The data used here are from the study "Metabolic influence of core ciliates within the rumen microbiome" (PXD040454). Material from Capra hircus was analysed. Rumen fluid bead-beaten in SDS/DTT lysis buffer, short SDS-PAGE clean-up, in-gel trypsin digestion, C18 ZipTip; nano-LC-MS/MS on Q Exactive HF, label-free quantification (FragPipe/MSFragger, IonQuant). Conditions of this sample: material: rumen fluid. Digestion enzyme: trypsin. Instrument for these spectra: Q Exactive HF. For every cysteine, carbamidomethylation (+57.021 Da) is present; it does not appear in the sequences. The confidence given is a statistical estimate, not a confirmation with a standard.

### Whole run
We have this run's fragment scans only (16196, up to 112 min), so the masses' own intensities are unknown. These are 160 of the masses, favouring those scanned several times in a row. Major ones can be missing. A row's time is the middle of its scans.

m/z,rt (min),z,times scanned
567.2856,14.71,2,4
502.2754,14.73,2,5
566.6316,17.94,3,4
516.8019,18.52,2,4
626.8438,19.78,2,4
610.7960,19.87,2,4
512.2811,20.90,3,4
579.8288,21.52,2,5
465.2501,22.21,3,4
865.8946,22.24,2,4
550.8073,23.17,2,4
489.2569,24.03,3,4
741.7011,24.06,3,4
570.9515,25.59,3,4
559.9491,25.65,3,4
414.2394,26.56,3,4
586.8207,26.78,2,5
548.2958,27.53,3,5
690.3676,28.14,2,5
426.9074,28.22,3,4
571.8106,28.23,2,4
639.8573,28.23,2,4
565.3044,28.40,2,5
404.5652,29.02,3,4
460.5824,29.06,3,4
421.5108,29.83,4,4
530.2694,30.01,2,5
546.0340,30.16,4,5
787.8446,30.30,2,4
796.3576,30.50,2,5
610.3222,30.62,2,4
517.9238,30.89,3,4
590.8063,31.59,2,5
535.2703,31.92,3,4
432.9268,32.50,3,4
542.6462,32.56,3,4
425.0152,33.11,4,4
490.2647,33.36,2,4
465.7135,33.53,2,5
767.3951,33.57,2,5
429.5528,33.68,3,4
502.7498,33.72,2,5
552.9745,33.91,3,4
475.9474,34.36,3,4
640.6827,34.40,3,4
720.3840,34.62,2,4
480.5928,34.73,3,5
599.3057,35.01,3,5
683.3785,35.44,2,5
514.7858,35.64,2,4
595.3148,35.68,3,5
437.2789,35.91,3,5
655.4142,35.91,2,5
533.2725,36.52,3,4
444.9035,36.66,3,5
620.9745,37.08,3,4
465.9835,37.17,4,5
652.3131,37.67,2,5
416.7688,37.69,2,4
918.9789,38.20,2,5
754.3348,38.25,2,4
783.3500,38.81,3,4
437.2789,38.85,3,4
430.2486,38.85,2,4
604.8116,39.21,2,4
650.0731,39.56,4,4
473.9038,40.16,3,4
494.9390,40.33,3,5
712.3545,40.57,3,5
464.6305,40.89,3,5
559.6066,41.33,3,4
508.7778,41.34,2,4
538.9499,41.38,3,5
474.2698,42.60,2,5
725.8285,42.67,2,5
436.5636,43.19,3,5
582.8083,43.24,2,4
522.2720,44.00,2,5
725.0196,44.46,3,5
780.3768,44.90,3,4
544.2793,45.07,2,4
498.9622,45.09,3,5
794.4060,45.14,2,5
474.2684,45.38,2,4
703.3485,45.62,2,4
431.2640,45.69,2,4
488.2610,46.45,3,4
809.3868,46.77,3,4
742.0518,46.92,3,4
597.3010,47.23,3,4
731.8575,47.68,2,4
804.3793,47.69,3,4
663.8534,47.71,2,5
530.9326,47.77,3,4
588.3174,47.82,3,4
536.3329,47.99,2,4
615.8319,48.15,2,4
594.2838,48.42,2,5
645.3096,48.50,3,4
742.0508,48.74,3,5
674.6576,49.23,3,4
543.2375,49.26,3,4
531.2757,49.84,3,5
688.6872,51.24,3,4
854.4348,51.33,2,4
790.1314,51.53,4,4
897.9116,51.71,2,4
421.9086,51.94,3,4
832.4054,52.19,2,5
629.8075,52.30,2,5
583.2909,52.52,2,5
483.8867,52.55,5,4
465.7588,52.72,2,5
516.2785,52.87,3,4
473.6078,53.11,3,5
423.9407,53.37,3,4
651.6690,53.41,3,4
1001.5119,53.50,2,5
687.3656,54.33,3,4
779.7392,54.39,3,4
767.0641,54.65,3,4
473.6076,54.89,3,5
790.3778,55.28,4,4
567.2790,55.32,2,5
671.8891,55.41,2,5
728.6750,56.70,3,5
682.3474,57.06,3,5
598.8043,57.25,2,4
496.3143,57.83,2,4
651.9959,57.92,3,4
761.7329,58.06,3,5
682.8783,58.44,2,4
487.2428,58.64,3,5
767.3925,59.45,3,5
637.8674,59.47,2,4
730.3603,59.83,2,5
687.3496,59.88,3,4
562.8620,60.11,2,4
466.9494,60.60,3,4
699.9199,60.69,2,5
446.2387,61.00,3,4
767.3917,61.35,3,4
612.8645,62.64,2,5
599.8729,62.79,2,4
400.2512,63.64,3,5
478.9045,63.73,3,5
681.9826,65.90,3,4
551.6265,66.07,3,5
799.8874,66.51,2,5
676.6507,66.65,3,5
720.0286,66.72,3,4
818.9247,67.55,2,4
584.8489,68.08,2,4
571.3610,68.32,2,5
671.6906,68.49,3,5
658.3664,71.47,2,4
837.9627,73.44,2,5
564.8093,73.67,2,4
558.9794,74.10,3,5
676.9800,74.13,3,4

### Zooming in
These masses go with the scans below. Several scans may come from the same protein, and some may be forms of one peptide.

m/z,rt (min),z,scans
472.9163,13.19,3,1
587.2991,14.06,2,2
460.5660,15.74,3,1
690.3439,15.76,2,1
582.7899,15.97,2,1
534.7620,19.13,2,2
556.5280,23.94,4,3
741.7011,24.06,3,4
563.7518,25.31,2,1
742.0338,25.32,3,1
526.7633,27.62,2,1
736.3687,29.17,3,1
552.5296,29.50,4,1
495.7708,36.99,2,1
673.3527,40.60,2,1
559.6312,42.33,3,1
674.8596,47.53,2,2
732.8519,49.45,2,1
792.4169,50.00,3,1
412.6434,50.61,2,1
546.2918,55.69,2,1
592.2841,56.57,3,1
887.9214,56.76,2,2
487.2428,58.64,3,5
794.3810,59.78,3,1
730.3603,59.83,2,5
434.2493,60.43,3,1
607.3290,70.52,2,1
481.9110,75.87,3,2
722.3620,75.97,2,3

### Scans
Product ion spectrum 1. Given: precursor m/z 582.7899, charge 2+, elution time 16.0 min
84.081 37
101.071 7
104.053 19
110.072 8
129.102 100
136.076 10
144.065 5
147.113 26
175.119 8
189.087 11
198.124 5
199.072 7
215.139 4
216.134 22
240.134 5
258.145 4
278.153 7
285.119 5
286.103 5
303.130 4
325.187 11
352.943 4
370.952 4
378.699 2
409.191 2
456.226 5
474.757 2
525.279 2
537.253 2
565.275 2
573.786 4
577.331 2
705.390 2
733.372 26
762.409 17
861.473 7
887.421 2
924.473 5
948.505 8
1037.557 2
Leading candidate: DTSKPVQMMK
Estimated confidence: 98%
Protein: Serpin domain-containing protein (LOC108633803, A0A452EAS2)
Fragment assignments:
84.081 37 imm(K-NH3)
101.071 7 imm(Q)
104.053 19 imm(M)
110.072 8 n/a
129.102 100 y1-H2O
136.076 10 n/a
144.065 5 n/a
147.113 26 y1
175.119 8 n/a
189.087 11 a2
198.124 5 n/a
199.072 7 b2-H2O
215.139 4 n/a
216.134 22 n/a
240.134 5 n/a
258.145 4 n/a
278.153 7 y2
285.119 5 n/a
286.103 5 b3-H2O
303.130 4 n/a
325.187 11 PVQ internal
352.943 4 n/a
370.952 4 n/a
378.699 2 b7++
409.191 2 y3
456.226 5 PVQM internal
474.757 2 y8++
525.279 2 y9++
537.253 2 y4
565.275 2 n/a
573.786 4 precursor-H2O++
577.331 2 n/a
705.390 2 n/a
733.372 26 y6
762.409 17 n/a
861.473 7 y7
887.421 2 b8
924.473 5 n/a
948.505 8 y8
1037.557 2 n/a

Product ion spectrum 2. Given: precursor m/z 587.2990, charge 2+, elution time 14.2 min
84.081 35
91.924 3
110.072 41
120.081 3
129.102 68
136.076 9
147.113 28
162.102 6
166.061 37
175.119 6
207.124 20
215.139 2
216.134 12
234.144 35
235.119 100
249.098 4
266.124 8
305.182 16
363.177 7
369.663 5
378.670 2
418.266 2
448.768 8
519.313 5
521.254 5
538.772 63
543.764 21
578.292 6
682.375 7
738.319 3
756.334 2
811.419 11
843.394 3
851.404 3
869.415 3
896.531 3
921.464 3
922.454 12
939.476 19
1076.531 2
Leading candidate: PHQEYTLASK
Estimated confidence: 99%
Protein: Carbonic anhydrase (CA6, A0A452DMT4)
Fragment assignments:
84.081 35 imm(K-NH3)
91.924 3 n/a
110.072 41 imm(H)
120.081 3 n/a
129.102 68 y1-H2O
136.076 9 imm(Y)
147.113 28 y1
162.102 6 n/a
166.061 37 n/a
175.119 6 n/a
207.124 20 a2
215.139 2 TL internal
216.134 12 y2-H2O
234.144 35 y2
235.119 100 b2
249.098 4 n/a
266.124 8 HQ internal
305.182 16 y3
363.177 7 b3
369.663 5 b6-H2O++
378.670 2 b6++
418.266 2 y4
448.768 8 n/a
519.313 5 y5
521.254 5 n/a
538.772 63 y9++
543.764 21 n/a
578.292 6 precursor-H2O++
682.375 7 y6
738.319 3 b6-H2O
756.334 2 b6
811.419 11 y7
843.394 3 n/a
851.404 3 b7-H2O
869.415 3 b7
896.531 3 n/a
921.464 3 y8-H2O
922.454 12 n/a
939.476 19 y8
1076.531 2 y9

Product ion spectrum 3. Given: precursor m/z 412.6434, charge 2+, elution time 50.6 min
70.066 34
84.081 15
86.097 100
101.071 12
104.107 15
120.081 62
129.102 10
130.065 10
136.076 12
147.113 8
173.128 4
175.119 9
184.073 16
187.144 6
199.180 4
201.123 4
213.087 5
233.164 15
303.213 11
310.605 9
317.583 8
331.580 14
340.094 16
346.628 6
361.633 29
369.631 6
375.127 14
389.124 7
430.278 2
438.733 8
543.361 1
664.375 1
Leading candidate: no confident match

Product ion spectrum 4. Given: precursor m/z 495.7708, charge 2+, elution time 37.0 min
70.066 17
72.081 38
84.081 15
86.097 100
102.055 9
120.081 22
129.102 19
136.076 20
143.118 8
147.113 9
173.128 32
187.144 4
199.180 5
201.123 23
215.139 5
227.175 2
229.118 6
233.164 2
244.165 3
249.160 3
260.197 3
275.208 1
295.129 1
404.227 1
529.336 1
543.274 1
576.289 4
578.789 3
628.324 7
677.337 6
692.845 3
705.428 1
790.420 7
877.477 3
Leading candidate: unassigned

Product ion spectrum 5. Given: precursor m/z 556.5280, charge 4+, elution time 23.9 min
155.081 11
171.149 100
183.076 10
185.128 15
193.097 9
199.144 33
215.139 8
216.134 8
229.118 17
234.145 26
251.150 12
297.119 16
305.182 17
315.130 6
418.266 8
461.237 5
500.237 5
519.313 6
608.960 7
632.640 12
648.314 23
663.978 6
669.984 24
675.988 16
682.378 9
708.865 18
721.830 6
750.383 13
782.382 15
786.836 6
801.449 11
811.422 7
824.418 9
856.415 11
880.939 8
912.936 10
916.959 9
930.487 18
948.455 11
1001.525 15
Against scan 2, this peptide measures about 1049.50 Da heavier. Shared peaks include scan 2's y2, y3, y4, y5, y6 and y7.
Leading candidate: VVEANFM(+15.99)SRPHQEYTLASK
Estimated confidence: 99%
Protein: Carbonic anhydrase (CA6, A0A452DMT4)
Fragment assignments:
155.081 11 n/a
171.149 100 a2
183.076 10 n/a
185.128 15 LA internal
193.097 9 n/a
199.144 33 b2
215.139 8 TL internal
216.134 8 y2-H2O
229.118 17 VE internal
234.145 26 y2
251.150 12 n/a
297.119 16 EAN-H2O internal
305.182 17 y3
315.130 6 EAN internal
418.266 8 y4
461.237 5 y8-H2O++
500.237 5 n/a
519.313 6 y5
608.960 7 y15+++
632.640 12 y16+++
648.314 23 n/a
663.978 6 n/a
669.984 24 n/a
675.988 16 n/a
682.378 9 y6
708.865 18 y12++
721.830 6 n/a
750.383 13 y13-CH4SO++
782.382 15 y13++
786.836 6 n/a
801.449 11 n/a
811.422 7 y7
824.418 9 n/a
856.415 11 n/a
880.939 8 y15-CH4SO++
912.936 10 y15++
916.959 9 n/a
930.487 18 n/a
948.455 11 y16++
1001.525 15 n/a

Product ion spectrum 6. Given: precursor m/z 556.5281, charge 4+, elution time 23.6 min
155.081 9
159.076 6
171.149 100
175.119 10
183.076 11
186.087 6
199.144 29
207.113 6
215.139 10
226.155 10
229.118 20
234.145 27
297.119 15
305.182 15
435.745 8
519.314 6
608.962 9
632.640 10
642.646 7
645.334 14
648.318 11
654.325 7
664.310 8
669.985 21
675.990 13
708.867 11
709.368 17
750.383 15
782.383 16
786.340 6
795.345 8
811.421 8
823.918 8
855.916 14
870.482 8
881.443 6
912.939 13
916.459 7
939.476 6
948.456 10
The same precursor as scan 5 and at about the same time. Shared peaks include scan 5's y5, y7, y12++, y13++, y15++, y15+++, y16++ and y16+++.
Leading candidate: VVEANFM(+15.99)SRPHQEYTLASK
Estimated confidence: 99%
Protein: Carbonic anhydrase (CA6, A0A452DMT4)
Fragment assignments:
155.081 9 n/a
159.076 6 AS internal
171.149 100 a2
175.119 10 n/a
183.076 11 n/a
186.087 6 AN internal
199.144 29 b2
207.113 6 n/a
215.139 10 TL internal
226.155 10 n/a
229.118 20 VE internal
234.145 27 y2
297.119 15 n/a
305.182 15 y3
435.745 8 n/a
519.314 6 y5
608.962 9 y15+++
632.640 10 y16+++
642.646 7 n/a
645.334 14 n/a
648.318 11 n/a
654.325 7 n/a
664.310 8 n/a
669.985 21 n/a
675.990 13 n/a
708.867 11 y12++
709.368 17 y12++ M+1
750.383 15 y13-CH4SO++
782.383 16 y13++
786.340 6 n/a
795.345 8 n/a
811.421 8 y7
823.918 8 y14-CH4SO++
855.916 14 y14++
870.482 8 n/a
881.443 6 n/a
912.939 13 y15++
916.459 7 y16-CH4SO++
939.476 6 y8
948.456 10 y16++

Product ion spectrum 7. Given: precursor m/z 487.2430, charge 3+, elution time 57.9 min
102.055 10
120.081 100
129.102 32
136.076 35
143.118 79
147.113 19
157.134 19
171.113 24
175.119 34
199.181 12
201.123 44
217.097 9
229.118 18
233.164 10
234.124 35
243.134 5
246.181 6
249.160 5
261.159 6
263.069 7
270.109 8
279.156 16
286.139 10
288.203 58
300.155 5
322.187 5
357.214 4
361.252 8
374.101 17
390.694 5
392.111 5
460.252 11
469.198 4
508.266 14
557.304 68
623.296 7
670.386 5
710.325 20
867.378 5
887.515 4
Leading candidate: GLDIEDM(+15.99)LPGDLR
Estimated confidence: 99%
Protein: Carbonic anhydrase (CA6, A0A452DMT4)
Fragment assignments:
102.055 10 imm(E)
120.081 100 n/a
129.102 32 n/a
136.076 35 n/a
143.118 79 a2
147.113 19 n/a
157.134 19 n/a
171.113 24 b2
175.119 34 y1
199.181 12 n/a
201.123 44 n/a
217.097 9 n/a
229.118 18 n/a
233.164 10 n/a
234.124 35 n/a
243.134 5 n/a
246.181 6 n/a
249.160 5 n/a
261.159 6 n/a
263.069 7 n/a
270.109 8 PGD internal
279.156 16 y5++
286.139 10 b3
288.203 58 y2
300.155 5 n/a
322.187 5 n/a
357.214 4 n/a
361.252 8 n/a
374.101 17 EDM(+15.99)-H2O internal
390.694 5 n/a
392.111 5 EDM(+15.99) internal
460.252 11 y4
469.198 4 n/a
508.266 14 n/a
557.304 68 y5
623.296 7 n/a
670.386 5 y6
710.325 20 n/a
867.378 5 n/a
887.515 4 n/a

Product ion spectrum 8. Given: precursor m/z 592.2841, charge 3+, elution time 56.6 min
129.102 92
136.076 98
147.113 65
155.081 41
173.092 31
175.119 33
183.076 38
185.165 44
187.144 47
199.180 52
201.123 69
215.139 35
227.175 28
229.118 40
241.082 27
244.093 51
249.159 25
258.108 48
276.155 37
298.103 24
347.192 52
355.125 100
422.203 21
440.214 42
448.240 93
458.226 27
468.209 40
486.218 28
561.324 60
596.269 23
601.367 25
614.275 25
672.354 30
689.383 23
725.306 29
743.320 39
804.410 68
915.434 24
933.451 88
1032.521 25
Leading candidate: EADGLQEVEDQLTAEK
Estimated confidence: 99%
Protein: Serpin domain-containing protein (LOC108633803, A0A452EAS2)
Fragment assignments:
129.102 92 y1-H2O
136.076 98 n/a
147.113 65 y1
155.081 41 n/a
173.092 31 a2
175.119 33 n/a
183.076 38 b2-H2O
185.165 44 n/a
187.144 47 LT-CO internal
199.180 52 n/a
201.123 69 EV-CO internal
215.139 35 LT internal
227.175 28 n/a
229.118 40 EV internal
241.082 27 n/a
244.093 51 DQ internal
249.159 25 n/a
258.108 48 QE internal
276.155 37 y2
298.103 24 b3-H2O
347.192 52 y3
355.125 100 b4-H2O
422.203 21 n/a
440.214 42 n/a
448.240 93 y4
458.226 27 y8-H2O++
468.209 40 b5-H2O
486.218 28 b5
561.324 60 y5
596.269 23 b6-H2O
601.367 25 n/a
614.275 25 b6
672.354 30 y6-NH3
689.383 23 y6
725.306 29 b7-H2O
743.320 39 b7
804.410 68 y7
915.434 24 y8-H2O
933.451 88 y8
1032.521 25 y9

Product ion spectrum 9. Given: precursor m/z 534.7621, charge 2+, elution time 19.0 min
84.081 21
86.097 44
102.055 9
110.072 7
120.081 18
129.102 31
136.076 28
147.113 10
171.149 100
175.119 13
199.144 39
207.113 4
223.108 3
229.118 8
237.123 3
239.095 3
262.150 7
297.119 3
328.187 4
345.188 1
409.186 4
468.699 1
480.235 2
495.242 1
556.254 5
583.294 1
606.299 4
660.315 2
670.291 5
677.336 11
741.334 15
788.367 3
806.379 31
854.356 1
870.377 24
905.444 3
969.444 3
Leading candidate: VVEANFM(+15.99)SR
Estimated confidence: 99%
Protein: Carbonic anhydrase (CA6, A0A452DMT4)
Fragment assignments:
84.081 21 n/a
86.097 44 n/a
102.055 9 imm(E)
110.072 7 n/a
120.081 18 imm(F)
129.102 31 n/a
136.076 28 n/a
147.113 10 n/a
171.149 100 a2
175.119 13 y1
199.144 39 b2
207.113 4 n/a
223.108 3 n/a
229.118 8 VE internal
237.123 3 n/a
239.095 3 n/a
262.150 7 y2
297.119 3 n/a
328.187 4 b3
345.188 1 y3-CH4SO
409.186 4 y3
468.699 1 n/a
480.235 2 n/a
495.242 1 n/a
556.254 5 y4
583.294 1 n/a
606.299 4 y5-CH4SO
660.315 2 n/a
670.291 5 y5
677.336 11 y6-CH4SO
741.334 15 y6
788.367 3 n/a
806.379 31 y7-CH4SO
854.356 1 n/a
870.377 24 y7
905.444 3 y8-CH4SO
969.444 3 y8

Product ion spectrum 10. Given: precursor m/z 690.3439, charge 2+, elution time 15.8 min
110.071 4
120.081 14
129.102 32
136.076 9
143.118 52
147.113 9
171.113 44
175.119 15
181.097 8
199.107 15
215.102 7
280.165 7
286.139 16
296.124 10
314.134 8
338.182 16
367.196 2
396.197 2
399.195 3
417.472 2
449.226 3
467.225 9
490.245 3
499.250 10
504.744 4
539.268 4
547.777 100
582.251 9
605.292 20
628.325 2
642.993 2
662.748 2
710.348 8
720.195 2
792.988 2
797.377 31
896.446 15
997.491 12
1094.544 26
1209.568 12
Leading candidate: AVDPTVSKDEYR
Estimated confidence: 99%
Protein: Mammaglobin-A-like (A0A8C2PCQ0)
Fragment assignments:
110.071 4 n/a
120.081 14 n/a
129.102 32 n/a
136.076 9 imm(Y)
143.118 52 a2
147.113 9 n/a
171.113 44 b2
175.119 15 y1
181.097 8 PT-H2O internal
199.107 15 PT internal
215.102 7 VD internal
280.165 7 n/a
286.139 16 b3
296.124 10 DPT-H2O internal
314.134 8 DPT internal
338.182 16 y2
367.196 2 n/a
396.197 2 n/a
399.195 3 y6++
417.472 2 n/a
449.226 3 n/a
467.225 9 y3
490.245 3 y8-H2O++
499.250 10 y8++
504.744 4 n/a
539.268 4 y9-NH3++
547.777 100 y9++
582.251 9 y4
605.292 20 y10++
628.325 2 PTVSKD internal
642.993 2 n/a
662.748 2 n/a
710.348 8 y5
720.195 2 n/a
792.988 2 n/a
797.377 31 y6
896.446 15 y7
997.491 12 y8
1094.544 26 y9
1209.568 12 y10

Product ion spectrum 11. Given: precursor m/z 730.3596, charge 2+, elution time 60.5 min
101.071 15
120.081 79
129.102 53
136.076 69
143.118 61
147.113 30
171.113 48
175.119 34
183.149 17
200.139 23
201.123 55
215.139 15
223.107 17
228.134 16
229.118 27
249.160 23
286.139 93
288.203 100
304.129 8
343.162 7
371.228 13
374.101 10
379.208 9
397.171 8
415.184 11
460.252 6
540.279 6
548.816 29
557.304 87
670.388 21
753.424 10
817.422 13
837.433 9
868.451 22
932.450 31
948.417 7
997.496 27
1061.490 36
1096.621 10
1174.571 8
The same neutral mass as scan 7, in a different charge state, but 3 min later. The peaks in common include scan 7's b2, b3, y1, y2, y4, y5 and y6.
Leading candidate: GLDIEDM(+15.99)LPGDLR
Estimated confidence: 99%
Protein: Carbonic anhydrase (CA6, A0A452DMT4)
Fragment assignments:
101.071 15 n/a
120.081 79 n/a
129.102 53 n/a
136.076 69 n/a
143.118 61 a2
147.113 30 n/a
171.113 48 b2
175.119 34 y1
183.149 17 n/a
200.139 23 n/a
201.123 55 LD-CO internal
215.139 15 n/a
223.107 17 n/a
228.134 16 n/a
229.118 27 LD internal
249.160 23 n/a
286.139 93 b3
288.203 100 y2
304.129 8 n/a
343.162 7 n/a
371.228 13 n/a
374.101 10 n/a
379.208 9 n/a
397.171 8 n/a
415.184 11 n/a
460.252 6 y4
540.279 6 y5-NH3
548.816 29 n/a
557.304 87 y5
670.388 21 y6
753.424 10 y7-CH4SO
817.422 13 y7
837.433 9 n/a
868.451 22 y8-CH4SO
932.450 31 y8
948.417 7 n/a
997.496 27 y9-CH4SO
1061.490 36 y9
1096.621 10 n/a
1174.571 8 y10

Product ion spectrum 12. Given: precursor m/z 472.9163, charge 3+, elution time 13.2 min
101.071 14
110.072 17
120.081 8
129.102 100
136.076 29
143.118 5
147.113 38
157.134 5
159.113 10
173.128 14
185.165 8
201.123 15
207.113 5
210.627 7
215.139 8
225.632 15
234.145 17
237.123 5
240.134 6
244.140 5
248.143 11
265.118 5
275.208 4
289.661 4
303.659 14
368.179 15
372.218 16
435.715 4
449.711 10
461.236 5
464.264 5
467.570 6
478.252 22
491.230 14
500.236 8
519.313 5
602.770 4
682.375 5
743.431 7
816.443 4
Compared with scan 2, this peptide measures about 243.14 Da heavier. Shared peaks include scan 2's y1, y2, y5 and y6. Moved by the same mass, divided by the ion's charge: that scan's b2 to 478.25 (b4 here), b6++ to 500.24 (b8++ here).
Leading candidate: SRPHQEYTLASK
Estimated confidence: 90%
Protein: Carbonic anhydrase (CA6, A0A452DMT4)
Fragment assignments:
101.071 14 imm(Q)
110.072 17 imm(H)
120.081 8 n/a
129.102 100 y1-H2O
136.076 29 imm(Y)
143.118 5 n/a
147.113 38 y1
157.134 5 n/a
159.113 10 n/a
173.128 14 n/a
185.165 8 n/a
201.123 15 y4-NH3++
207.113 5 n/a
210.627 7 n/a
215.139 8 TL internal
225.632 15 n/a
234.145 17 y2
237.123 5 YT-CO internal
240.134 6 n/a
244.140 5 b2
248.143 11 n/a
265.118 5 YT internal
275.208 4 n/a
289.661 4 n/a
303.659 14 b5++
368.179 15 b6++
372.218 16 n/a
435.715 4 n/a
449.711 10 b7++
461.236 5 y8-H2O++
464.264 5 n/a
467.570 6 n/a
478.252 22 b4
491.230 14 b8-H2O++
500.236 8 b8++
519.313 5 y5
602.770 4 n/a
682.375 5 y6
743.431 7 n/a
816.443 4 n/a

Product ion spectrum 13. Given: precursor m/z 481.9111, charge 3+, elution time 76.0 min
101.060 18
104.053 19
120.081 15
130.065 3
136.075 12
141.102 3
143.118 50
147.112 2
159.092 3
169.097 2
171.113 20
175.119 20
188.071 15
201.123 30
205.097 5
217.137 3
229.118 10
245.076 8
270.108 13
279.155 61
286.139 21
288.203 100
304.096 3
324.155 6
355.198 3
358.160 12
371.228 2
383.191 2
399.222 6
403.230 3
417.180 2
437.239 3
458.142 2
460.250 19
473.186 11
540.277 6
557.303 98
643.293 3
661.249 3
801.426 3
Compared with scan 11, this peptide measures about 15.99 Da lighter. Shared peaks include scan 11's b2, b3, y1, y2, y4 and y5. Moved by the same mass: that scan's y7 to 801.43.
Leading candidate: GLDIEDMLPGDLR
Estimated confidence: 99%
Protein: Carbonic anhydrase (CA6, A0A452DMT4)
Fragment assignments:
101.060 18 n/a
104.053 19 imm(M)
120.081 15 n/a
130.065 3 n/a
136.075 12 n/a
141.102 3 n/a
143.118 50 a2
147.112 2 n/a
159.092 3 n/a
169.097 2 n/a
171.113 20 b2
175.119 20 y1
188.071 15 n/a
201.123 30 LD-CO internal
205.097 5 n/a
217.137 3 n/a
229.118 10 LD internal
245.076 8 ED internal
270.108 13 PGD internal
279.155 61 y5++
286.139 21 b3
288.203 100 y2
304.096 3 n/a
324.155 6 n/a
355.198 3 n/a
358.160 12 DIE internal
371.228 2 a4
383.191 2 LPGD internal
399.222 6 b4
403.230 3 y3
417.180 2 n/a
437.239 3 n/a
458.142 2 n/a
460.250 19 y4
473.186 11 DIED internal
540.277 6 y5-NH3
557.303 98 y5
643.293 3 b6
661.249 3 n/a
801.426 3 y7

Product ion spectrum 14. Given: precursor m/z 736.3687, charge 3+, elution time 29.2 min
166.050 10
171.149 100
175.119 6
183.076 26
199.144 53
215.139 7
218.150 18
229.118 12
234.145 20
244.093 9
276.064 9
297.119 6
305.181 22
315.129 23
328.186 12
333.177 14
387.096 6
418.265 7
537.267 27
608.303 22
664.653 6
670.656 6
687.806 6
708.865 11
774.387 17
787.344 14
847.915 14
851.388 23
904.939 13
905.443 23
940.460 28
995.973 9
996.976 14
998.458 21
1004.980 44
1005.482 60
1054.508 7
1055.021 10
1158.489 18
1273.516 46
Compared with scan 5, the neutral mass is about 16.00 Da lighter. The peaks in common include that scan's b2, y2, y3, y4 and y12++. Shifted by that mass, divided by the ion's charge: scan 5's y13++ to 774.39, y15++ to 904.94, y16++ to 940.46.
Leading candidate: VVEANFMSRPHQEYTLASK
Estimated confidence: 99%
Protein: Carbonic anhydrase (CA6, A0A452DMT4)
Fragment assignments:
166.050 10 n/a
171.149 100 a2
175.119 6 n/a
183.076 26 n/a
199.144 53 b2
215.139 7 TL internal
218.150 18 n/a
229.118 12 VE internal
234.145 20 y2
244.093 9 n/a
276.064 9 n/a
297.119 6 n/a
305.181 22 y3
315.129 23 n/a
328.186 12 b3
333.177 14 y6-NH3++
387.096 6 n/a
418.265 7 y4
537.267 27 n/a
608.303 22 n/a
664.653 6 n/a
670.656 6 n/a
687.806 6 n/a
708.865 11 y12++
774.387 17 y13++
787.344 14 n/a
847.915 14 y14++
851.388 23 n/a
904.939 13 y15++
905.443 23 y15++ M+1
940.460 28 y16++
995.973 9 y17-H2O++
996.976 14 n/a
998.458 21 n/a
1004.980 44 y17++
1005.482 60 y17++ M+1
1054.508 7 y18++
1055.021 10 n/a
1158.489 18 n/a
1273.516 46 n/a
Another precursor seems to contribute: AQDCFNEAGFDAK, charge 2, m/z 736.81; its peaks: 218.15 -> y2; 315.13 -> b3; 537.27 -> y5; 608.30 -> y6; 851.39 -> y8; 998.46 -> y9; 1158.49 -> y10; 1273.52 -> y11

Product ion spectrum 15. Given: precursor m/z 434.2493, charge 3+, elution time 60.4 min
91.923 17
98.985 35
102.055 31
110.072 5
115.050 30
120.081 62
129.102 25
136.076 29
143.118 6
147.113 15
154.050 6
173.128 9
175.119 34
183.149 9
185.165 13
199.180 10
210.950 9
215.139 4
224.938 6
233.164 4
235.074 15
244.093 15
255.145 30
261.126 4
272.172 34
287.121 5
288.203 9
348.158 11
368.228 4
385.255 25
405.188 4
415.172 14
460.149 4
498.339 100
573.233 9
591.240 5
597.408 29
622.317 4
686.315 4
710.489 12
Leading candidate: GGELSM(+15.99)LVLLPR
Estimated confidence: 99%
Protein: Serpin domain-containing protein (LOC108633803, A0A452EAS2)
Fragment assignments:
91.923 17 n/a
98.985 35 n/a
102.055 31 imm(E)
110.072 5 n/a
115.050 30 b2
120.081 62 n/a
129.102 25 n/a
136.076 29 n/a
143.118 6 n/a
147.113 15 n/a
154.050 6 n/a
173.128 9 n/a
175.119 34 y1
183.149 9 n/a
185.165 13 n/a
199.180 10 n/a
210.950 9 n/a
215.139 4 n/a
224.938 6 n/a
233.164 4 n/a
235.074 15 SM(+15.99) internal
244.093 15 b3
255.145 30 y2-NH3
261.126 4 M(+15.99)L internal
272.172 34 y2
287.121 5 n/a
288.203 9 n/a
348.158 11 LSM(+15.99) internal
368.228 4 y3-NH3
385.255 25 y3
405.188 4 n/a
415.172 14 n/a
460.149 4 n/a
498.339 100 y4
573.233 9 b6-H2O
591.240 5 b6
597.408 29 y5
622.317 4 n/a
686.315 4 b7-H2O
710.489 12 y6

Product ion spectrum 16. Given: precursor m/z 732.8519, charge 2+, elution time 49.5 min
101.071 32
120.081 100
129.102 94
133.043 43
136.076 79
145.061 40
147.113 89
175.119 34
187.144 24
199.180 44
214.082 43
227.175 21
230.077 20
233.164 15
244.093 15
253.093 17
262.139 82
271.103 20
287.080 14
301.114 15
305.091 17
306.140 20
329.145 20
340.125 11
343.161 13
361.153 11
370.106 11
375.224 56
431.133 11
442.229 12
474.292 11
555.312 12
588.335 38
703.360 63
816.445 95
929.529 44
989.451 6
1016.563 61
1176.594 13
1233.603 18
Leading candidate: GSSGCSLLDNVIDK
Estimated confidence: 99%
Protein: Mammaglobin-A-like (A0A8C2PCQ0)
Fragment assignments:
101.071 32 n/a
120.081 100 n/a
129.102 94 y1-H2O
133.043 43 imm(C(cam))
136.076 79 n/a
145.061 40 b2
147.113 89 y1
175.119 34 n/a
187.144 24 n/a
199.180 44 LL-CO internal
214.082 43 b3-H2O
227.175 21 LL internal
230.077 20 DN internal
233.164 15 n/a
244.093 15 n/a
253.093 17 n/a
262.139 82 y2
271.103 20 b4-H2O
287.080 14 SGC-H2O internal
301.114 15 n/a
305.091 17 SGC internal
306.140 20 n/a
329.145 20 DNV internal
340.125 11 n/a
343.161 13 LDN internal
361.153 11 CSL internal
370.106 11 n/a
375.224 56 y3
431.133 11 b5-H2O
442.229 12 LDNV internal
474.292 11 y4
555.312 12 n/a
588.335 38 y5
703.360 63 y6
816.445 95 y7
929.529 44 y8
989.451 6 n/a
1016.563 61 y9
1176.594 13 y10
1233.603 18 y11

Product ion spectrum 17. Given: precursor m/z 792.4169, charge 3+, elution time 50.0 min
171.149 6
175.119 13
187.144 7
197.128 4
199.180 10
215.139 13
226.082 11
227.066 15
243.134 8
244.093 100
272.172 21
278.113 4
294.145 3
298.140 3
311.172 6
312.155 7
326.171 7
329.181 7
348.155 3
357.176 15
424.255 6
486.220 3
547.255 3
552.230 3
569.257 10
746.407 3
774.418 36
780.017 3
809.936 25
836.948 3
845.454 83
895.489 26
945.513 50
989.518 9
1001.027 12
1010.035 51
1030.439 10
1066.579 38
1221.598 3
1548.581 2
Leading candidate: no reliable match

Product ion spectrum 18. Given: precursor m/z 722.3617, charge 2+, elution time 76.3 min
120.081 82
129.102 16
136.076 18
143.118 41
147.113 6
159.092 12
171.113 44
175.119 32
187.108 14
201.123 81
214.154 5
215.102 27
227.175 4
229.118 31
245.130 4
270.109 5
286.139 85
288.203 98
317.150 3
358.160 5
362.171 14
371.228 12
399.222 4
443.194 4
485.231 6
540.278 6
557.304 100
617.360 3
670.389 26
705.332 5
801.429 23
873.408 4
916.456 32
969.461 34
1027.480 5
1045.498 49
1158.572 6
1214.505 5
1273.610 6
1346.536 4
Same neutral mass as scan 13, at another charge and at about the same time. Recurring here: that scan's b2, b3, b4, y1, y2, y5 and y7.
Leading candidate: GLDIEDMLPGDLR
Estimated confidence: 99%
Protein: Carbonic anhydrase (CA6, A0A452DMT4)
Fragment assignments:
120.081 82 n/a
129.102 16 n/a
136.076 18 n/a
143.118 41 a2
147.113 6 n/a
159.092 12 n/a
171.113 44 b2
175.119 32 y1
187.108 14 n/a
201.123 81 LD-CO internal
214.154 5 n/a
215.102 27 n/a
227.175 4 n/a
229.118 31 LD internal
245.130 4 ML internal
270.109 5 PGD internal
286.139 85 b3
288.203 98 y2
317.150 3 n/a
358.160 5 DIE internal
362.171 14 n/a
371.228 12 a4
399.222 4 b4
443.194 4 n/a
485.231 6 n/a
540.278 6 y5-NH3
557.304 100 y5
617.360 3 n/a
670.389 26 y6
705.332 5 n/a
801.429 23 y7
873.408 4 n/a
916.456 32 y8
969.461 34 n/a
1027.480 5 y9-H2O
1045.498 49 y9
1158.572 6 y10
1214.505 5 n/a
1273.610 6 y11
1346.536 4 n/a

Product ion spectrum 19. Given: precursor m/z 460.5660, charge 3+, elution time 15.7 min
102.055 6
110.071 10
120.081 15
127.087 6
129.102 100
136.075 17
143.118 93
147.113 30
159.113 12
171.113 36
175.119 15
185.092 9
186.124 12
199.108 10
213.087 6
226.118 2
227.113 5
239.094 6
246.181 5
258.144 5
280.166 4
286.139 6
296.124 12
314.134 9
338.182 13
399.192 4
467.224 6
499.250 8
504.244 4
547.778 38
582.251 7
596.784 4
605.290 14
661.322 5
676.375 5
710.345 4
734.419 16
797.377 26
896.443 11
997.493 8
The same neutral mass as scan 10, in a different charge state and at about the same time. The peaks in common include that scan's y5, y6, y6++, y7, y8, y8++, y9++ and y10++.
Leading candidate: AVDPTVSKDEYR
Estimated confidence: 99%
Protein: Mammaglobin-A-like (A0A8C2PCQ0)
Fragment assignments:
102.055 6 imm(E)
110.071 10 n/a
120.081 15 n/a
127.087 6 n/a
129.102 100 n/a
136.075 17 imm(Y)
143.118 93 a2
147.113 30 n/a
159.113 12 n/a
171.113 36 b2
175.119 15 y1
185.092 9 DP-CO internal
186.124 12 n/a
199.108 10 PT internal
213.087 6 DP internal
226.118 2 n/a
227.113 5 n/a
239.094 6 n/a
246.181 5 n/a
258.144 5 a3
280.166 4 n/a
286.139 6 b3
296.124 12 DPT-H2O internal
314.134 9 DPT internal
338.182 13 y2
399.192 4 y6++
467.224 6 y3
499.250 8 y8++
504.244 4 n/a
547.778 38 y9++
582.251 7 y4
596.784 4 n/a
605.290 14 y10++
661.322 5 n/a
676.375 5 n/a
710.345 4 y5
734.419 16 n/a
797.377 26 y6
896.443 11 y7
997.493 8 y8

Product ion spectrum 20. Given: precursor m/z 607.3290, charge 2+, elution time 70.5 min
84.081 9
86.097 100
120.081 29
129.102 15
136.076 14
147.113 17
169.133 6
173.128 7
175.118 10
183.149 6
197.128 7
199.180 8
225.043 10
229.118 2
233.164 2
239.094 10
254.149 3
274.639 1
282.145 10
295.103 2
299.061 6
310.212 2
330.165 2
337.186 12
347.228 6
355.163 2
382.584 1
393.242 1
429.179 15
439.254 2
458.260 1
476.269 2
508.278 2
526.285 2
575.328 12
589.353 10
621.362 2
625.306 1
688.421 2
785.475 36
Leading candidate: (-17.03)-QGLM(+15.99)PVLESLK
Estimated confidence: 99%
Protein: Apolipoprotein A-I (A0A8C2NYH8)
Fragment assignments:
84.081 9 imm(K-NH3)
86.097 100 imm(L/I)
120.081 29 n/a
129.102 15 y1-H2O
136.076 14 n/a
147.113 17 y1
169.133 6 PV-CO internal
173.128 7 n/a
175.118 10 n/a
183.149 6 n/a
197.128 7 PV internal
199.180 8 n/a
225.043 10 n/a
229.118 2 n/a
233.164 2 n/a
239.094 10 n/a
254.149 3 a3
274.639 1 n/a
282.145 10 b3
295.103 2 n/a
299.061 6 n/a
310.212 2 PVL internal
330.165 2 LES internal
337.186 12 n/a
347.228 6 y3
355.163 2 n/a
382.584 1 n/a
393.242 1 y7++
429.179 15 b4
439.254 2 PVLE internal
458.260 1 y4-H2O
476.269 2 y4
508.278 2 n/a
526.285 2 PVLES internal
575.328 12 precursor-CH4SO++
589.353 10 y5
621.362 2 n/a
625.306 1 b6
688.421 2 y6
785.475 36 y7

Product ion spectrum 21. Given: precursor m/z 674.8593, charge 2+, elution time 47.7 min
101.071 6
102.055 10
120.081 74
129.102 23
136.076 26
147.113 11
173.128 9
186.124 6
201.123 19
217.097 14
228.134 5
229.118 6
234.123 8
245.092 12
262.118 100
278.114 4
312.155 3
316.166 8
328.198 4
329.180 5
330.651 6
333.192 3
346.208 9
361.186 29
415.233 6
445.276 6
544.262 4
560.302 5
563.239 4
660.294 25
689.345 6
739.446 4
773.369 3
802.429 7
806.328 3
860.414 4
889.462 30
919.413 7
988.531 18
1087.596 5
Leading candidate: FNVVSLEDVQAK
Estimated confidence: 99%
Protein: Serpin domain-containing protein (LOC108633803, A0A452EAS2)
Fragment assignments:
101.071 6 imm(Q)
102.055 10 imm(E)
120.081 74 imm(F)
129.102 23 y1-H2O
136.076 26 n/a
147.113 11 y1
173.128 9 n/a
186.124 6 n/a
201.123 19 y2-NH3
217.097 14 n/a
228.134 5 VQ internal
229.118 6 n/a
234.123 8 a2
245.092 12 b2-NH3
262.118 100 b2
278.114 4 n/a
312.155 3 n/a
316.166 8 n/a
328.198 4 y3-H2O
329.180 5 y3-NH3
330.651 6 n/a
333.192 3 a3
346.208 9 y3
361.186 29 b3
415.233 6 n/a
445.276 6 y4
544.262 4 n/a
560.302 5 y5
563.239 4 n/a
660.294 25 n/a
689.345 6 y6
739.446 4 n/a
773.369 3 n/a
802.429 7 y7
806.328 3 n/a
860.414 4 n/a
889.462 30 y8
919.413 7 n/a
988.531 18 y9
1087.596 5 y10

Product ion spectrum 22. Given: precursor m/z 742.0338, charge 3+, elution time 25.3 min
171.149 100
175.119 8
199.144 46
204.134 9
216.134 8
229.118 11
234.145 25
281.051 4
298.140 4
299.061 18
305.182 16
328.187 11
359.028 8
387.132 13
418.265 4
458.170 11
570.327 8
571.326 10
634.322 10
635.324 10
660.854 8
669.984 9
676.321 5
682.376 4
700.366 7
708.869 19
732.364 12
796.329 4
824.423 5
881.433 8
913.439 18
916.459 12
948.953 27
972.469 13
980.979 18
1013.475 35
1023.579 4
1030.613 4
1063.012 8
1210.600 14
Against scan 6, the neutral mass is about 1.00 Da heavier. The peaks in common include scan 6's b2, y2, y3 and y12++. Moved by the same mass, divided by the ion's charge: scan 6's y15++ to 913.44, y16++ to 948.95.
Leading candidate: VVEAN(+0.98)FM(+15.99)SRPHQEYTLASK
Estimated confidence: 85%
Could also be: VVEANFM(+15.99)SRPHQ(+0.98)EYTLASK (10%)
Same sequence; the site is what is uncertain.
Protein: Carbonic anhydrase (CA6, A0A452DMT4)
Fragment assignments for the leading candidate:
171.149 100 a2
175.119 8 n/a
199.144 46 b2
204.134 9 n/a
216.134 8 y2-H2O
229.118 11 VE internal
234.145 25 y2
281.051 4 n/a
298.140 4 n/a
299.061 18 n/a
305.182 16 y3
328.187 11 b3
359.028 8 n/a
387.132 13 n/a
418.265 4 y4
458.170 11 n/a
570.327 8 n/a
571.326 10 n/a
634.322 10 n/a
635.324 10 n/a
660.854 8 n/a
669.984 9 n/a
676.321 5 n/a
682.376 4 y6
700.366 7 y12-NH3++
708.869 19 y12++
732.364 12 n/a
796.329 4 n/a
824.423 5 n/a
881.433 8 y15-CH4SO++
913.439 18 y15++
916.459 12 n/a
948.953 27 y16++
972.469 13 n/a
980.979 18 n/a
1013.475 35 y17++
1023.579 4 n/a
1030.613 4 n/a
1063.012 8 y18++
1210.600 14 n/a

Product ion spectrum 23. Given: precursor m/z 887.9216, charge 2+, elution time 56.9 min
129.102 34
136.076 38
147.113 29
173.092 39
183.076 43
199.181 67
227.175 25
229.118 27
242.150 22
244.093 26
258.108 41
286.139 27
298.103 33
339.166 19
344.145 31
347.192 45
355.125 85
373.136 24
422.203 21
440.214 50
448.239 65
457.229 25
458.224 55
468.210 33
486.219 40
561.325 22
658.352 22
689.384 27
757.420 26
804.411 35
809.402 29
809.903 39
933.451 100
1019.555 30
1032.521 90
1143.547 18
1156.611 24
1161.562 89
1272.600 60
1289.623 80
The same neutral mass as scan 8, in a different charge state and at about the same time. The peaks in common include that scan's y1, y3, y4, y5, y6, y7, y8 and y9.
Leading candidate: EADGLQEVEDQLTAEK
Estimated confidence: 99%
Protein: Serpin domain-containing protein (LOC108633803, A0A452EAS2)
Fragment assignments:
129.102 34 y1-H2O
136.076 38 n/a
147.113 29 y1
173.092 39 a2
183.076 43 b2-H2O
199.181 67 n/a
227.175 25 n/a
229.118 27 EV internal
242.150 22 LQ internal
244.093 26 DQ internal
258.108 41 QE internal
286.139 27 DGL internal
298.103 33 b3-H2O
339.166 19 n/a
344.145 31 VED internal
347.192 45 y3
355.125 85 b4-H2O
373.136 24 b4
422.203 21 n/a
440.214 50 n/a
448.239 65 y4
457.229 25 n/a
458.224 55 y8-H2O++
468.210 33 b5-H2O
486.219 40 b5
561.325 22 y5
658.352 22 n/a
689.384 27 y6
757.420 26 n/a
804.411 35 y7
809.402 29 n/a
809.903 39 n/a
933.451 100 y8
1019.555 30 n/a
1032.521 90 y9
1143.547 18 y10-H2O
1156.611 24 n/a
1161.562 89 y10
1272.600 60 y11-NH3
1289.623 80 y11

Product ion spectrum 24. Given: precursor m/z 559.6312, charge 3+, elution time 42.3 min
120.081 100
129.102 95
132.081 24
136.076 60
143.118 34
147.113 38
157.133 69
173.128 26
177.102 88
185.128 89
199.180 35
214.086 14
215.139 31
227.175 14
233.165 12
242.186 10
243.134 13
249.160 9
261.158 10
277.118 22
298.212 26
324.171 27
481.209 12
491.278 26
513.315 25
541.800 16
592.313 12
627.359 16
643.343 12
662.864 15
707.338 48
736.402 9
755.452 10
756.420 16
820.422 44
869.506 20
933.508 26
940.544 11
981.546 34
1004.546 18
Leading candidate: no peptide assigned

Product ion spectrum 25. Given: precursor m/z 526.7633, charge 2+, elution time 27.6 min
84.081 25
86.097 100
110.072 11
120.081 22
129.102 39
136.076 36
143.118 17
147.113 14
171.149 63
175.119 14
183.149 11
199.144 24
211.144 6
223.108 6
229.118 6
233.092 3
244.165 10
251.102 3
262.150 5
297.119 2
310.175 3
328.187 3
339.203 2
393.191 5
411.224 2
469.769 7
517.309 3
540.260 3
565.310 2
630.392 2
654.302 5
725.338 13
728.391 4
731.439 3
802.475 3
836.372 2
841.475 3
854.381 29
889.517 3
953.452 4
Relative to scan 9, the neutral mass is about 16.00 Da lighter. Recurring here: scan 9's b2, b3, y1 and y2. Shifted by that mass: scan 9's y3 to 393.19, y4 to 540.26, y5 to 654.30, y6 to 725.34, y7 to 854.38.
Leading candidate: VVEANFMSR
Estimated confidence: 99%
Protein: Carbonic anhydrase (CA6, A0A452DMT4)
Fragment assignments:
84.081 25 n/a
86.097 100 n/a
110.072 11 n/a
120.081 22 imm(F)
129.102 39 n/a
136.076 36 n/a
143.118 17 n/a
147.113 14 n/a
171.149 63 a2
175.119 14 y1
183.149 11 n/a
199.144 24 b2
211.144 6 n/a
223.108 6 n/a
229.118 6 n/a
233.092 3 n/a
244.165 10 n/a
251.102 3 n/a
262.150 5 y2
297.119 2 n/a
310.175 3 b3-H2O
328.187 3 b3
339.203 2 n/a
393.191 5 y3
411.224 2 n/a
469.769 7 n/a
517.309 3 n/a
540.260 3 y4
565.310 2 n/a
630.392 2 n/a
654.302 5 y5
725.338 13 y6
728.391 4 n/a
731.439 3 n/a
802.475 3 n/a
836.372 2 y7-H2O
841.475 3 n/a
854.381 29 y7
889.517 3 n/a
953.452 4 y8

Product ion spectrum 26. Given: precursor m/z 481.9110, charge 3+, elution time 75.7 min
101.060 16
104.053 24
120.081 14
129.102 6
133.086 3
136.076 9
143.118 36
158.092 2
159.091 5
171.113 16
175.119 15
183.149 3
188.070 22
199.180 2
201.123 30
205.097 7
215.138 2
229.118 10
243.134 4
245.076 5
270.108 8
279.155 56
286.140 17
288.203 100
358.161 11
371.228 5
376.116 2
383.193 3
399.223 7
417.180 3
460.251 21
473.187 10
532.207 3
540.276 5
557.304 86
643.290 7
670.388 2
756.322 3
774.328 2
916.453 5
Same precursor as scan 13 and at about the same time. Shared peaks include scan 13's b3, b4, b6, y1, y2, y4, y5 and y5++.
Leading candidate: GLDIEDMLPGDLR
Estimated confidence: 99%
Protein: Carbonic anhydrase (CA6, A0A452DMT4)
Fragment assignments:
101.060 16 n/a
104.053 24 imm(M)
120.081 14 n/a
129.102 6 n/a
133.086 3 n/a
136.076 9 n/a
143.118 36 a2
158.092 2 y1-NH3
159.091 5 n/a
171.113 16 b2
175.119 15 y1
183.149 3 n/a
188.070 22 n/a
199.180 2 n/a
201.123 30 LD-CO internal
205.097 7 n/a
215.138 2 IE-CO internal
229.118 10 LD internal
243.134 4 IE internal
245.076 5 ED internal
270.108 8 PGD internal
279.155 56 y5++
286.140 17 b3
288.203 100 y2
358.161 11 DIE internal
371.228 5 a4
376.116 2 EDM internal
383.193 3 LPGD internal
399.223 7 b4
417.180 3 n/a
460.251 21 y4
473.187 10 DIED internal
532.207 3 n/a
540.276 5 y5-NH3
557.304 86 y5
643.290 7 b6
670.388 2 y6
756.322 3 b7-H2O
774.328 2 b7
916.453 5 y8

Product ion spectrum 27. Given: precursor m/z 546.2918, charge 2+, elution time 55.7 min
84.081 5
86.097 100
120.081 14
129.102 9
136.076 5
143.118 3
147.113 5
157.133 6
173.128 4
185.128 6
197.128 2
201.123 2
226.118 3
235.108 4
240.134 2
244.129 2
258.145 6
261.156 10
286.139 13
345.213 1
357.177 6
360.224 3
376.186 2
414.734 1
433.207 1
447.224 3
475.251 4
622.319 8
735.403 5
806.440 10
Leading candidate: unidentified

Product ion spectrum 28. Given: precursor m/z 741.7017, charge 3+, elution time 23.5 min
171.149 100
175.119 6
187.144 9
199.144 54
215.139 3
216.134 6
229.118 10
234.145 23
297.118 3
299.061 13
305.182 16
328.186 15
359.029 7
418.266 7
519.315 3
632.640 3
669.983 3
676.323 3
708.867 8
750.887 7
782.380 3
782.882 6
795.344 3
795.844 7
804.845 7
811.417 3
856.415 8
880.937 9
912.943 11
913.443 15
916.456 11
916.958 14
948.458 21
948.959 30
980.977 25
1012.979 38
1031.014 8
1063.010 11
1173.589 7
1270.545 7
Same neutral mass as scan 6, at another charge and at about the same time. The peaks in common include that scan's y3, y5, y7, y12++, y13++, y15++, y16++ and y16+++.
Leading candidate: VVEANFM(+15.99)SRPHQEYTLASK
Estimated confidence: 99%
Protein: Carbonic anhydrase (CA6, A0A452DMT4)
Fragment assignments:
171.149 100 a2
175.119 6 n/a
187.144 9 TL-CO internal
199.144 54 b2
215.139 3 TL internal
216.134 6 y2-H2O
229.118 10 VE internal
234.145 23 y2
297.118 3 n/a
299.061 13 n/a
305.182 16 y3
328.186 15 b3
359.029 7 n/a
418.266 7 y4
519.315 3 y5
632.640 3 y16+++
669.983 3 n/a
676.323 3 n/a
708.867 8 y12++
750.887 7 n/a
782.380 3 y13++
782.882 6 n/a
795.344 3 n/a
795.844 7 n/a
804.845 7 n/a
811.417 3 y7
856.415 8 n/a
880.937 9 y15-CH4SO++
912.943 11 y15++
913.443 15 y15++ M+1
916.456 11 y16-CH4SO++
916.958 14 y16-CH4SO++ M+1
948.458 21 y16++
948.959 30 y16++ M+1
980.977 25 y17-CH4SO++
1012.979 38 y17++
1031.014 8 n/a
1063.010 11 n/a
1173.589 7 y10
1270.545 7 n/a

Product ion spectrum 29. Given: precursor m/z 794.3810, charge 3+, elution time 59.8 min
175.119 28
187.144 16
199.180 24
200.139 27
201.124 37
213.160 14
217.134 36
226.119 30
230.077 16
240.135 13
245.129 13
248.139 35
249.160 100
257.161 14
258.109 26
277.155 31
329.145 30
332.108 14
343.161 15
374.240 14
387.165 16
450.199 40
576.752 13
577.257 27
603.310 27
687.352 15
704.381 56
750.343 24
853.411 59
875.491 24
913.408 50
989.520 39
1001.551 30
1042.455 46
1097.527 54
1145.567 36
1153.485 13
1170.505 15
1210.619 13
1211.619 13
Leading candidate: LYGEKDFPFLQEYM(+15.99)DNVQK via the M+1 peak
Estimated confidence: 99%
Protein: Serpin domain-containing protein (LOC108633803, A0A452EAS2)
Fragment assignments:
175.119 28 n/a
187.144 16 n/a
199.180 24 n/a
200.139 27 n/a
201.124 37 n/a
213.160 14 n/a
217.134 36 FP-CO internal
226.119 30 n/a
230.077 16 DN internal
240.135 13 n/a
245.129 13 FP internal
248.139 35 n/a
249.160 100 a2
257.161 14 y2-H2O
258.109 26 QE internal
277.155 31 b2
329.145 30 DNV internal
332.108 14 n/a
343.161 15 n/a
374.240 14 y3
387.165 16 n/a
450.199 40 n/a
576.752 13 y9-H2O++
577.257 27 y9-H2O++ M+1
603.310 27 y5
687.352 15 n/a
704.381 56 n/a
750.343 24 y6
853.411 59 b7
875.491 24 n/a
913.408 50 y7
989.520 39 n/a
1001.551 30 n/a
1042.455 46 y8
1097.527 54 b9
1145.567 36 n/a
1153.485 13 y9-NH3
1170.505 15 y9
1210.619 13 b10
1211.619 13 b10 M+1

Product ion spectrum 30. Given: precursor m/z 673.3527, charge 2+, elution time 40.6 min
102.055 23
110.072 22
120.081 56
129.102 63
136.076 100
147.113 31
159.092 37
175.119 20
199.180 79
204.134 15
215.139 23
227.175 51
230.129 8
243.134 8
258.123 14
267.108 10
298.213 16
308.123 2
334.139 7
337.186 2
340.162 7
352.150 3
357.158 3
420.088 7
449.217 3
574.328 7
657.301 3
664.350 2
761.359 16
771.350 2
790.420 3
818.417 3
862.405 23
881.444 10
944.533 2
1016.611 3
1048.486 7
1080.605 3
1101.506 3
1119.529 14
Leading candidate: LIAWTSPQNMGK
Estimated confidence: 99%
Protein: Serpin domain-containing protein (LOC108633803, A0A452EAS2)
Fragment assignments:
102.055 23 n/a
110.072 22 n/a
120.081 56 n/a
129.102 63 y1-H2O
136.076 100 n/a
147.113 31 y1
159.092 37 imm(W)
175.119 20 n/a
199.180 79 a2
204.134 15 y2
215.139 23 n/a
227.175 51 b2
230.129 8 AW-CO internal
243.134 8 n/a
258.123 14 AW internal
267.108 10 n/a
298.213 16 b3
308.123 2 n/a
334.139 7 n/a
337.186 2 n/a
340.162 7 PQN internal
352.150 3 n/a
357.158 3 n/a
420.088 7 n/a
449.217 3 y4
574.328 7 n/a
657.301 3 y6-NH3
664.350 2 precursor-H2O++
761.359 16 y7
771.350 2 n/a
790.420 3 n/a
818.417 3 n/a
862.405 23 y8
881.444 10 n/a
944.533 2 n/a
1016.611 3 n/a
1048.486 7 y9
1080.605 3 n/a
1101.506 3 y10-H2O
1119.529 14 y10

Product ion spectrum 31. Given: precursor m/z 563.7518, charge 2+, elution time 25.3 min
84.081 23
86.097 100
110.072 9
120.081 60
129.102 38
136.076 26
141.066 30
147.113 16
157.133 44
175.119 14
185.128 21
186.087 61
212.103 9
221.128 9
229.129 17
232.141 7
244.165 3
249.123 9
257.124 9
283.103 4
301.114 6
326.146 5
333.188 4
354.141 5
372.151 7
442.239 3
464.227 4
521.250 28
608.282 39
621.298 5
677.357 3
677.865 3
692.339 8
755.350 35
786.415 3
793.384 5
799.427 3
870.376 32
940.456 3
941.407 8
Leading candidate: GGAADFSGMTGR
Estimated confidence: 99%
Protein: Serpin domain-containing protein (LOC108633803, A0A452EAS2)
Fragment assignments:
84.081 23 n/a
86.097 100 n/a
110.072 9 n/a
120.081 60 imm(F)
129.102 38 n/a
136.076 26 n/a
141.066 30 n/a
147.113 16 n/a
157.133 44 n/a
175.119 14 y1
185.128 21 n/a
186.087 61 b3
212.103 9 n/a
221.128 9 n/a
229.129 17 a4
232.141 7 y2
244.165 3 n/a
249.123 9 n/a
257.124 9 b4
283.103 4 n/a
301.114 6 n/a
326.146 5 n/a
333.188 4 y3
354.141 5 b5-H2O
372.151 7 b5
442.239 3 n/a
464.227 4 y4
521.250 28 y5
608.282 39 y6
621.298 5 n/a
677.357 3 n/a
677.865 3 n/a
692.339 8 n/a
755.350 35 y7
786.415 3 n/a
793.384 5 n/a
799.427 3 n/a
870.376 32 y8
940.456 3 n/a
941.407 8 y9

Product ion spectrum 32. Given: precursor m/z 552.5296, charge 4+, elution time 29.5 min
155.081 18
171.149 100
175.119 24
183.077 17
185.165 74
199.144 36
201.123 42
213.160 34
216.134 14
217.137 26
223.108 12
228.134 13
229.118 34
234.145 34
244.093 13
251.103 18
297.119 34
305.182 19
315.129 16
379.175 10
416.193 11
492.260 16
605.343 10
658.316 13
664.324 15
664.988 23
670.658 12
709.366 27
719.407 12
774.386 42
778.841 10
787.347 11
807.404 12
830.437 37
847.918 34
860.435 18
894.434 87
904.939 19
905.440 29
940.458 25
Same neutral mass as scan 14, at another charge and at about the same time. Shared peaks include that scan's b2, y2, y3, y13++, y14++, y15++ and y16++.
Leading candidate: VVEANFMSRPHQEYTLASK
Estimated confidence: 90%
Protein: Carbonic anhydrase (CA6, A0A452DMT4)
Fragment assignments:
155.081 18 n/a
171.149 100 a2
175.119 24 n/a
183.077 17 n/a
185.165 74 n/a
199.144 36 b2
201.123 42 y4-NH3++
213.160 34 n/a
216.134 14 y2-H2O
217.137 26 n/a
223.108 12 n/a
228.134 13 n/a
229.118 34 n/a
234.145 34 y2
244.093 13 n/a
251.103 18 n/a
297.119 34 EAN-H2O internal
305.182 19 y3
315.129 16 EAN internal
379.175 10 n/a
416.193 11 n/a
492.260 16 n/a
605.343 10 n/a
658.316 13 n/a
664.324 15 n/a
664.988 23 n/a
670.658 12 n/a
709.366 27 n/a
719.407 12 n/a
774.386 42 y13++
778.841 10 n/a
787.347 11 n/a
807.404 12 n/a
830.437 37 n/a
847.918 34 y14++
860.435 18 n/a
894.434 87 n/a
904.939 19 y15++
905.440 29 y15++ M+1
940.458 25 y16++

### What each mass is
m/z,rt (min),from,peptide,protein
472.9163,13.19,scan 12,SRPHQEYTLASK,CA6
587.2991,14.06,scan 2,PHQEYTLASK,CA6
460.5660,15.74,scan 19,AVDPTVSKDEYR,Mammaglobin-A-like (A0A8C2PCQ0)
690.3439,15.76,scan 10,AVDPTVSKDEYR,Mammaglobin-A-like (A0A8C2PCQ0)
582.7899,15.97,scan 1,DTSKPVQMMK,Serpin domain-containing protein (A0A452EAS2)
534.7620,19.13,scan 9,VVEANFM(+15.99)SR,CA6
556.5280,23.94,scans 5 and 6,VVEANFM(+15.99)SRPHQEYTLASK,CA6
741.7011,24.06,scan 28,VVEANFM(+15.99)SRPHQEYTLASK,CA6
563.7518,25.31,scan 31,GGAADFSGMTGR,Serpin domain-containing protein (A0A452EAS2)
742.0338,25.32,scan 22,VVEAN(+0.98)FM(+15.99)SRPHQEYTLASK (site uncertain),CA6
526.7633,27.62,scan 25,VVEANFMSR,CA6
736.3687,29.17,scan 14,VVEANFMSRPHQEYTLASK,CA6
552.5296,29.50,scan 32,VVEANFMSRPHQEYTLASK,CA6
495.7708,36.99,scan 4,unknown,-
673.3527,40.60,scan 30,LIAWTSPQNMGK,Serpin domain-containing protein (A0A452EAS2)
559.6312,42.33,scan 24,unknown,-
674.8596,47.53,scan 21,FNVVSLEDVQAK,Serpin domain-containing protein (A0A452EAS2)
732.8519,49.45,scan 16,GSSGCSLLDNVIDK,Mammaglobin-A-like (A0A8C2PCQ0)
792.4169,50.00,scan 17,unknown,-
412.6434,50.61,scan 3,unknown,-
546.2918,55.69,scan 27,unknown,-
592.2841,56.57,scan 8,EADGLQEVEDQLTAEK,Serpin domain-containing protein (A0A452EAS2)
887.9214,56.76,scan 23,EADGLQEVEDQLTAEK,Serpin domain-containing protein (A0A452EAS2)
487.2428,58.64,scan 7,GLDIEDM(+15.99)LPGDLR,CA6
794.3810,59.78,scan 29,LYGEKDFPFLQEYM(+15.99)DNVQK via the M+1 peak,Serpin domain-containing protein (A0A452EAS2)
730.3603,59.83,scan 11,GLDIEDM(+15.99)LPGDLR,CA6
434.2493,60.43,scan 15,GGELSM(+15.99)LVLLPR,Serpin domain-containing protein (A0A452EAS2)
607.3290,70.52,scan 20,(-17.03)-QGLM(+15.99)PVLESLK,Apolipoprotein A-I (A0A8C2NYH8)
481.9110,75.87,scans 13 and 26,GLDIEDMLPGDLR,CA6
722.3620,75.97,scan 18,GLDIEDMLPGDLR,CA6

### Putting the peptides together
- Scans 1, 8, 15, 21, 23, 29, 30 and 31: 7 peptides of Serpin domain-containing protein (LOC108633803, A0A452EAS2). These scans cover residues 107-125, 204-213, 218-229, 237-276 and 309-320 of its 390 residues.
- Scans 2, 5, 6, 7, 9, 11, 12, 13, 14, 18, 22, 25, 26, 28 and 32: 5 peptides of Carbonic anhydrase (CA6, A0A452DMT4). These scans cover residues 198-210 and 273-291 of its 324 residues.
- Scans 10, 16 and 19: 2 peptides of Mammaglobin-A-like (A0A8C2PCQ0). These scans cover residues 36-61 of its 111 residues.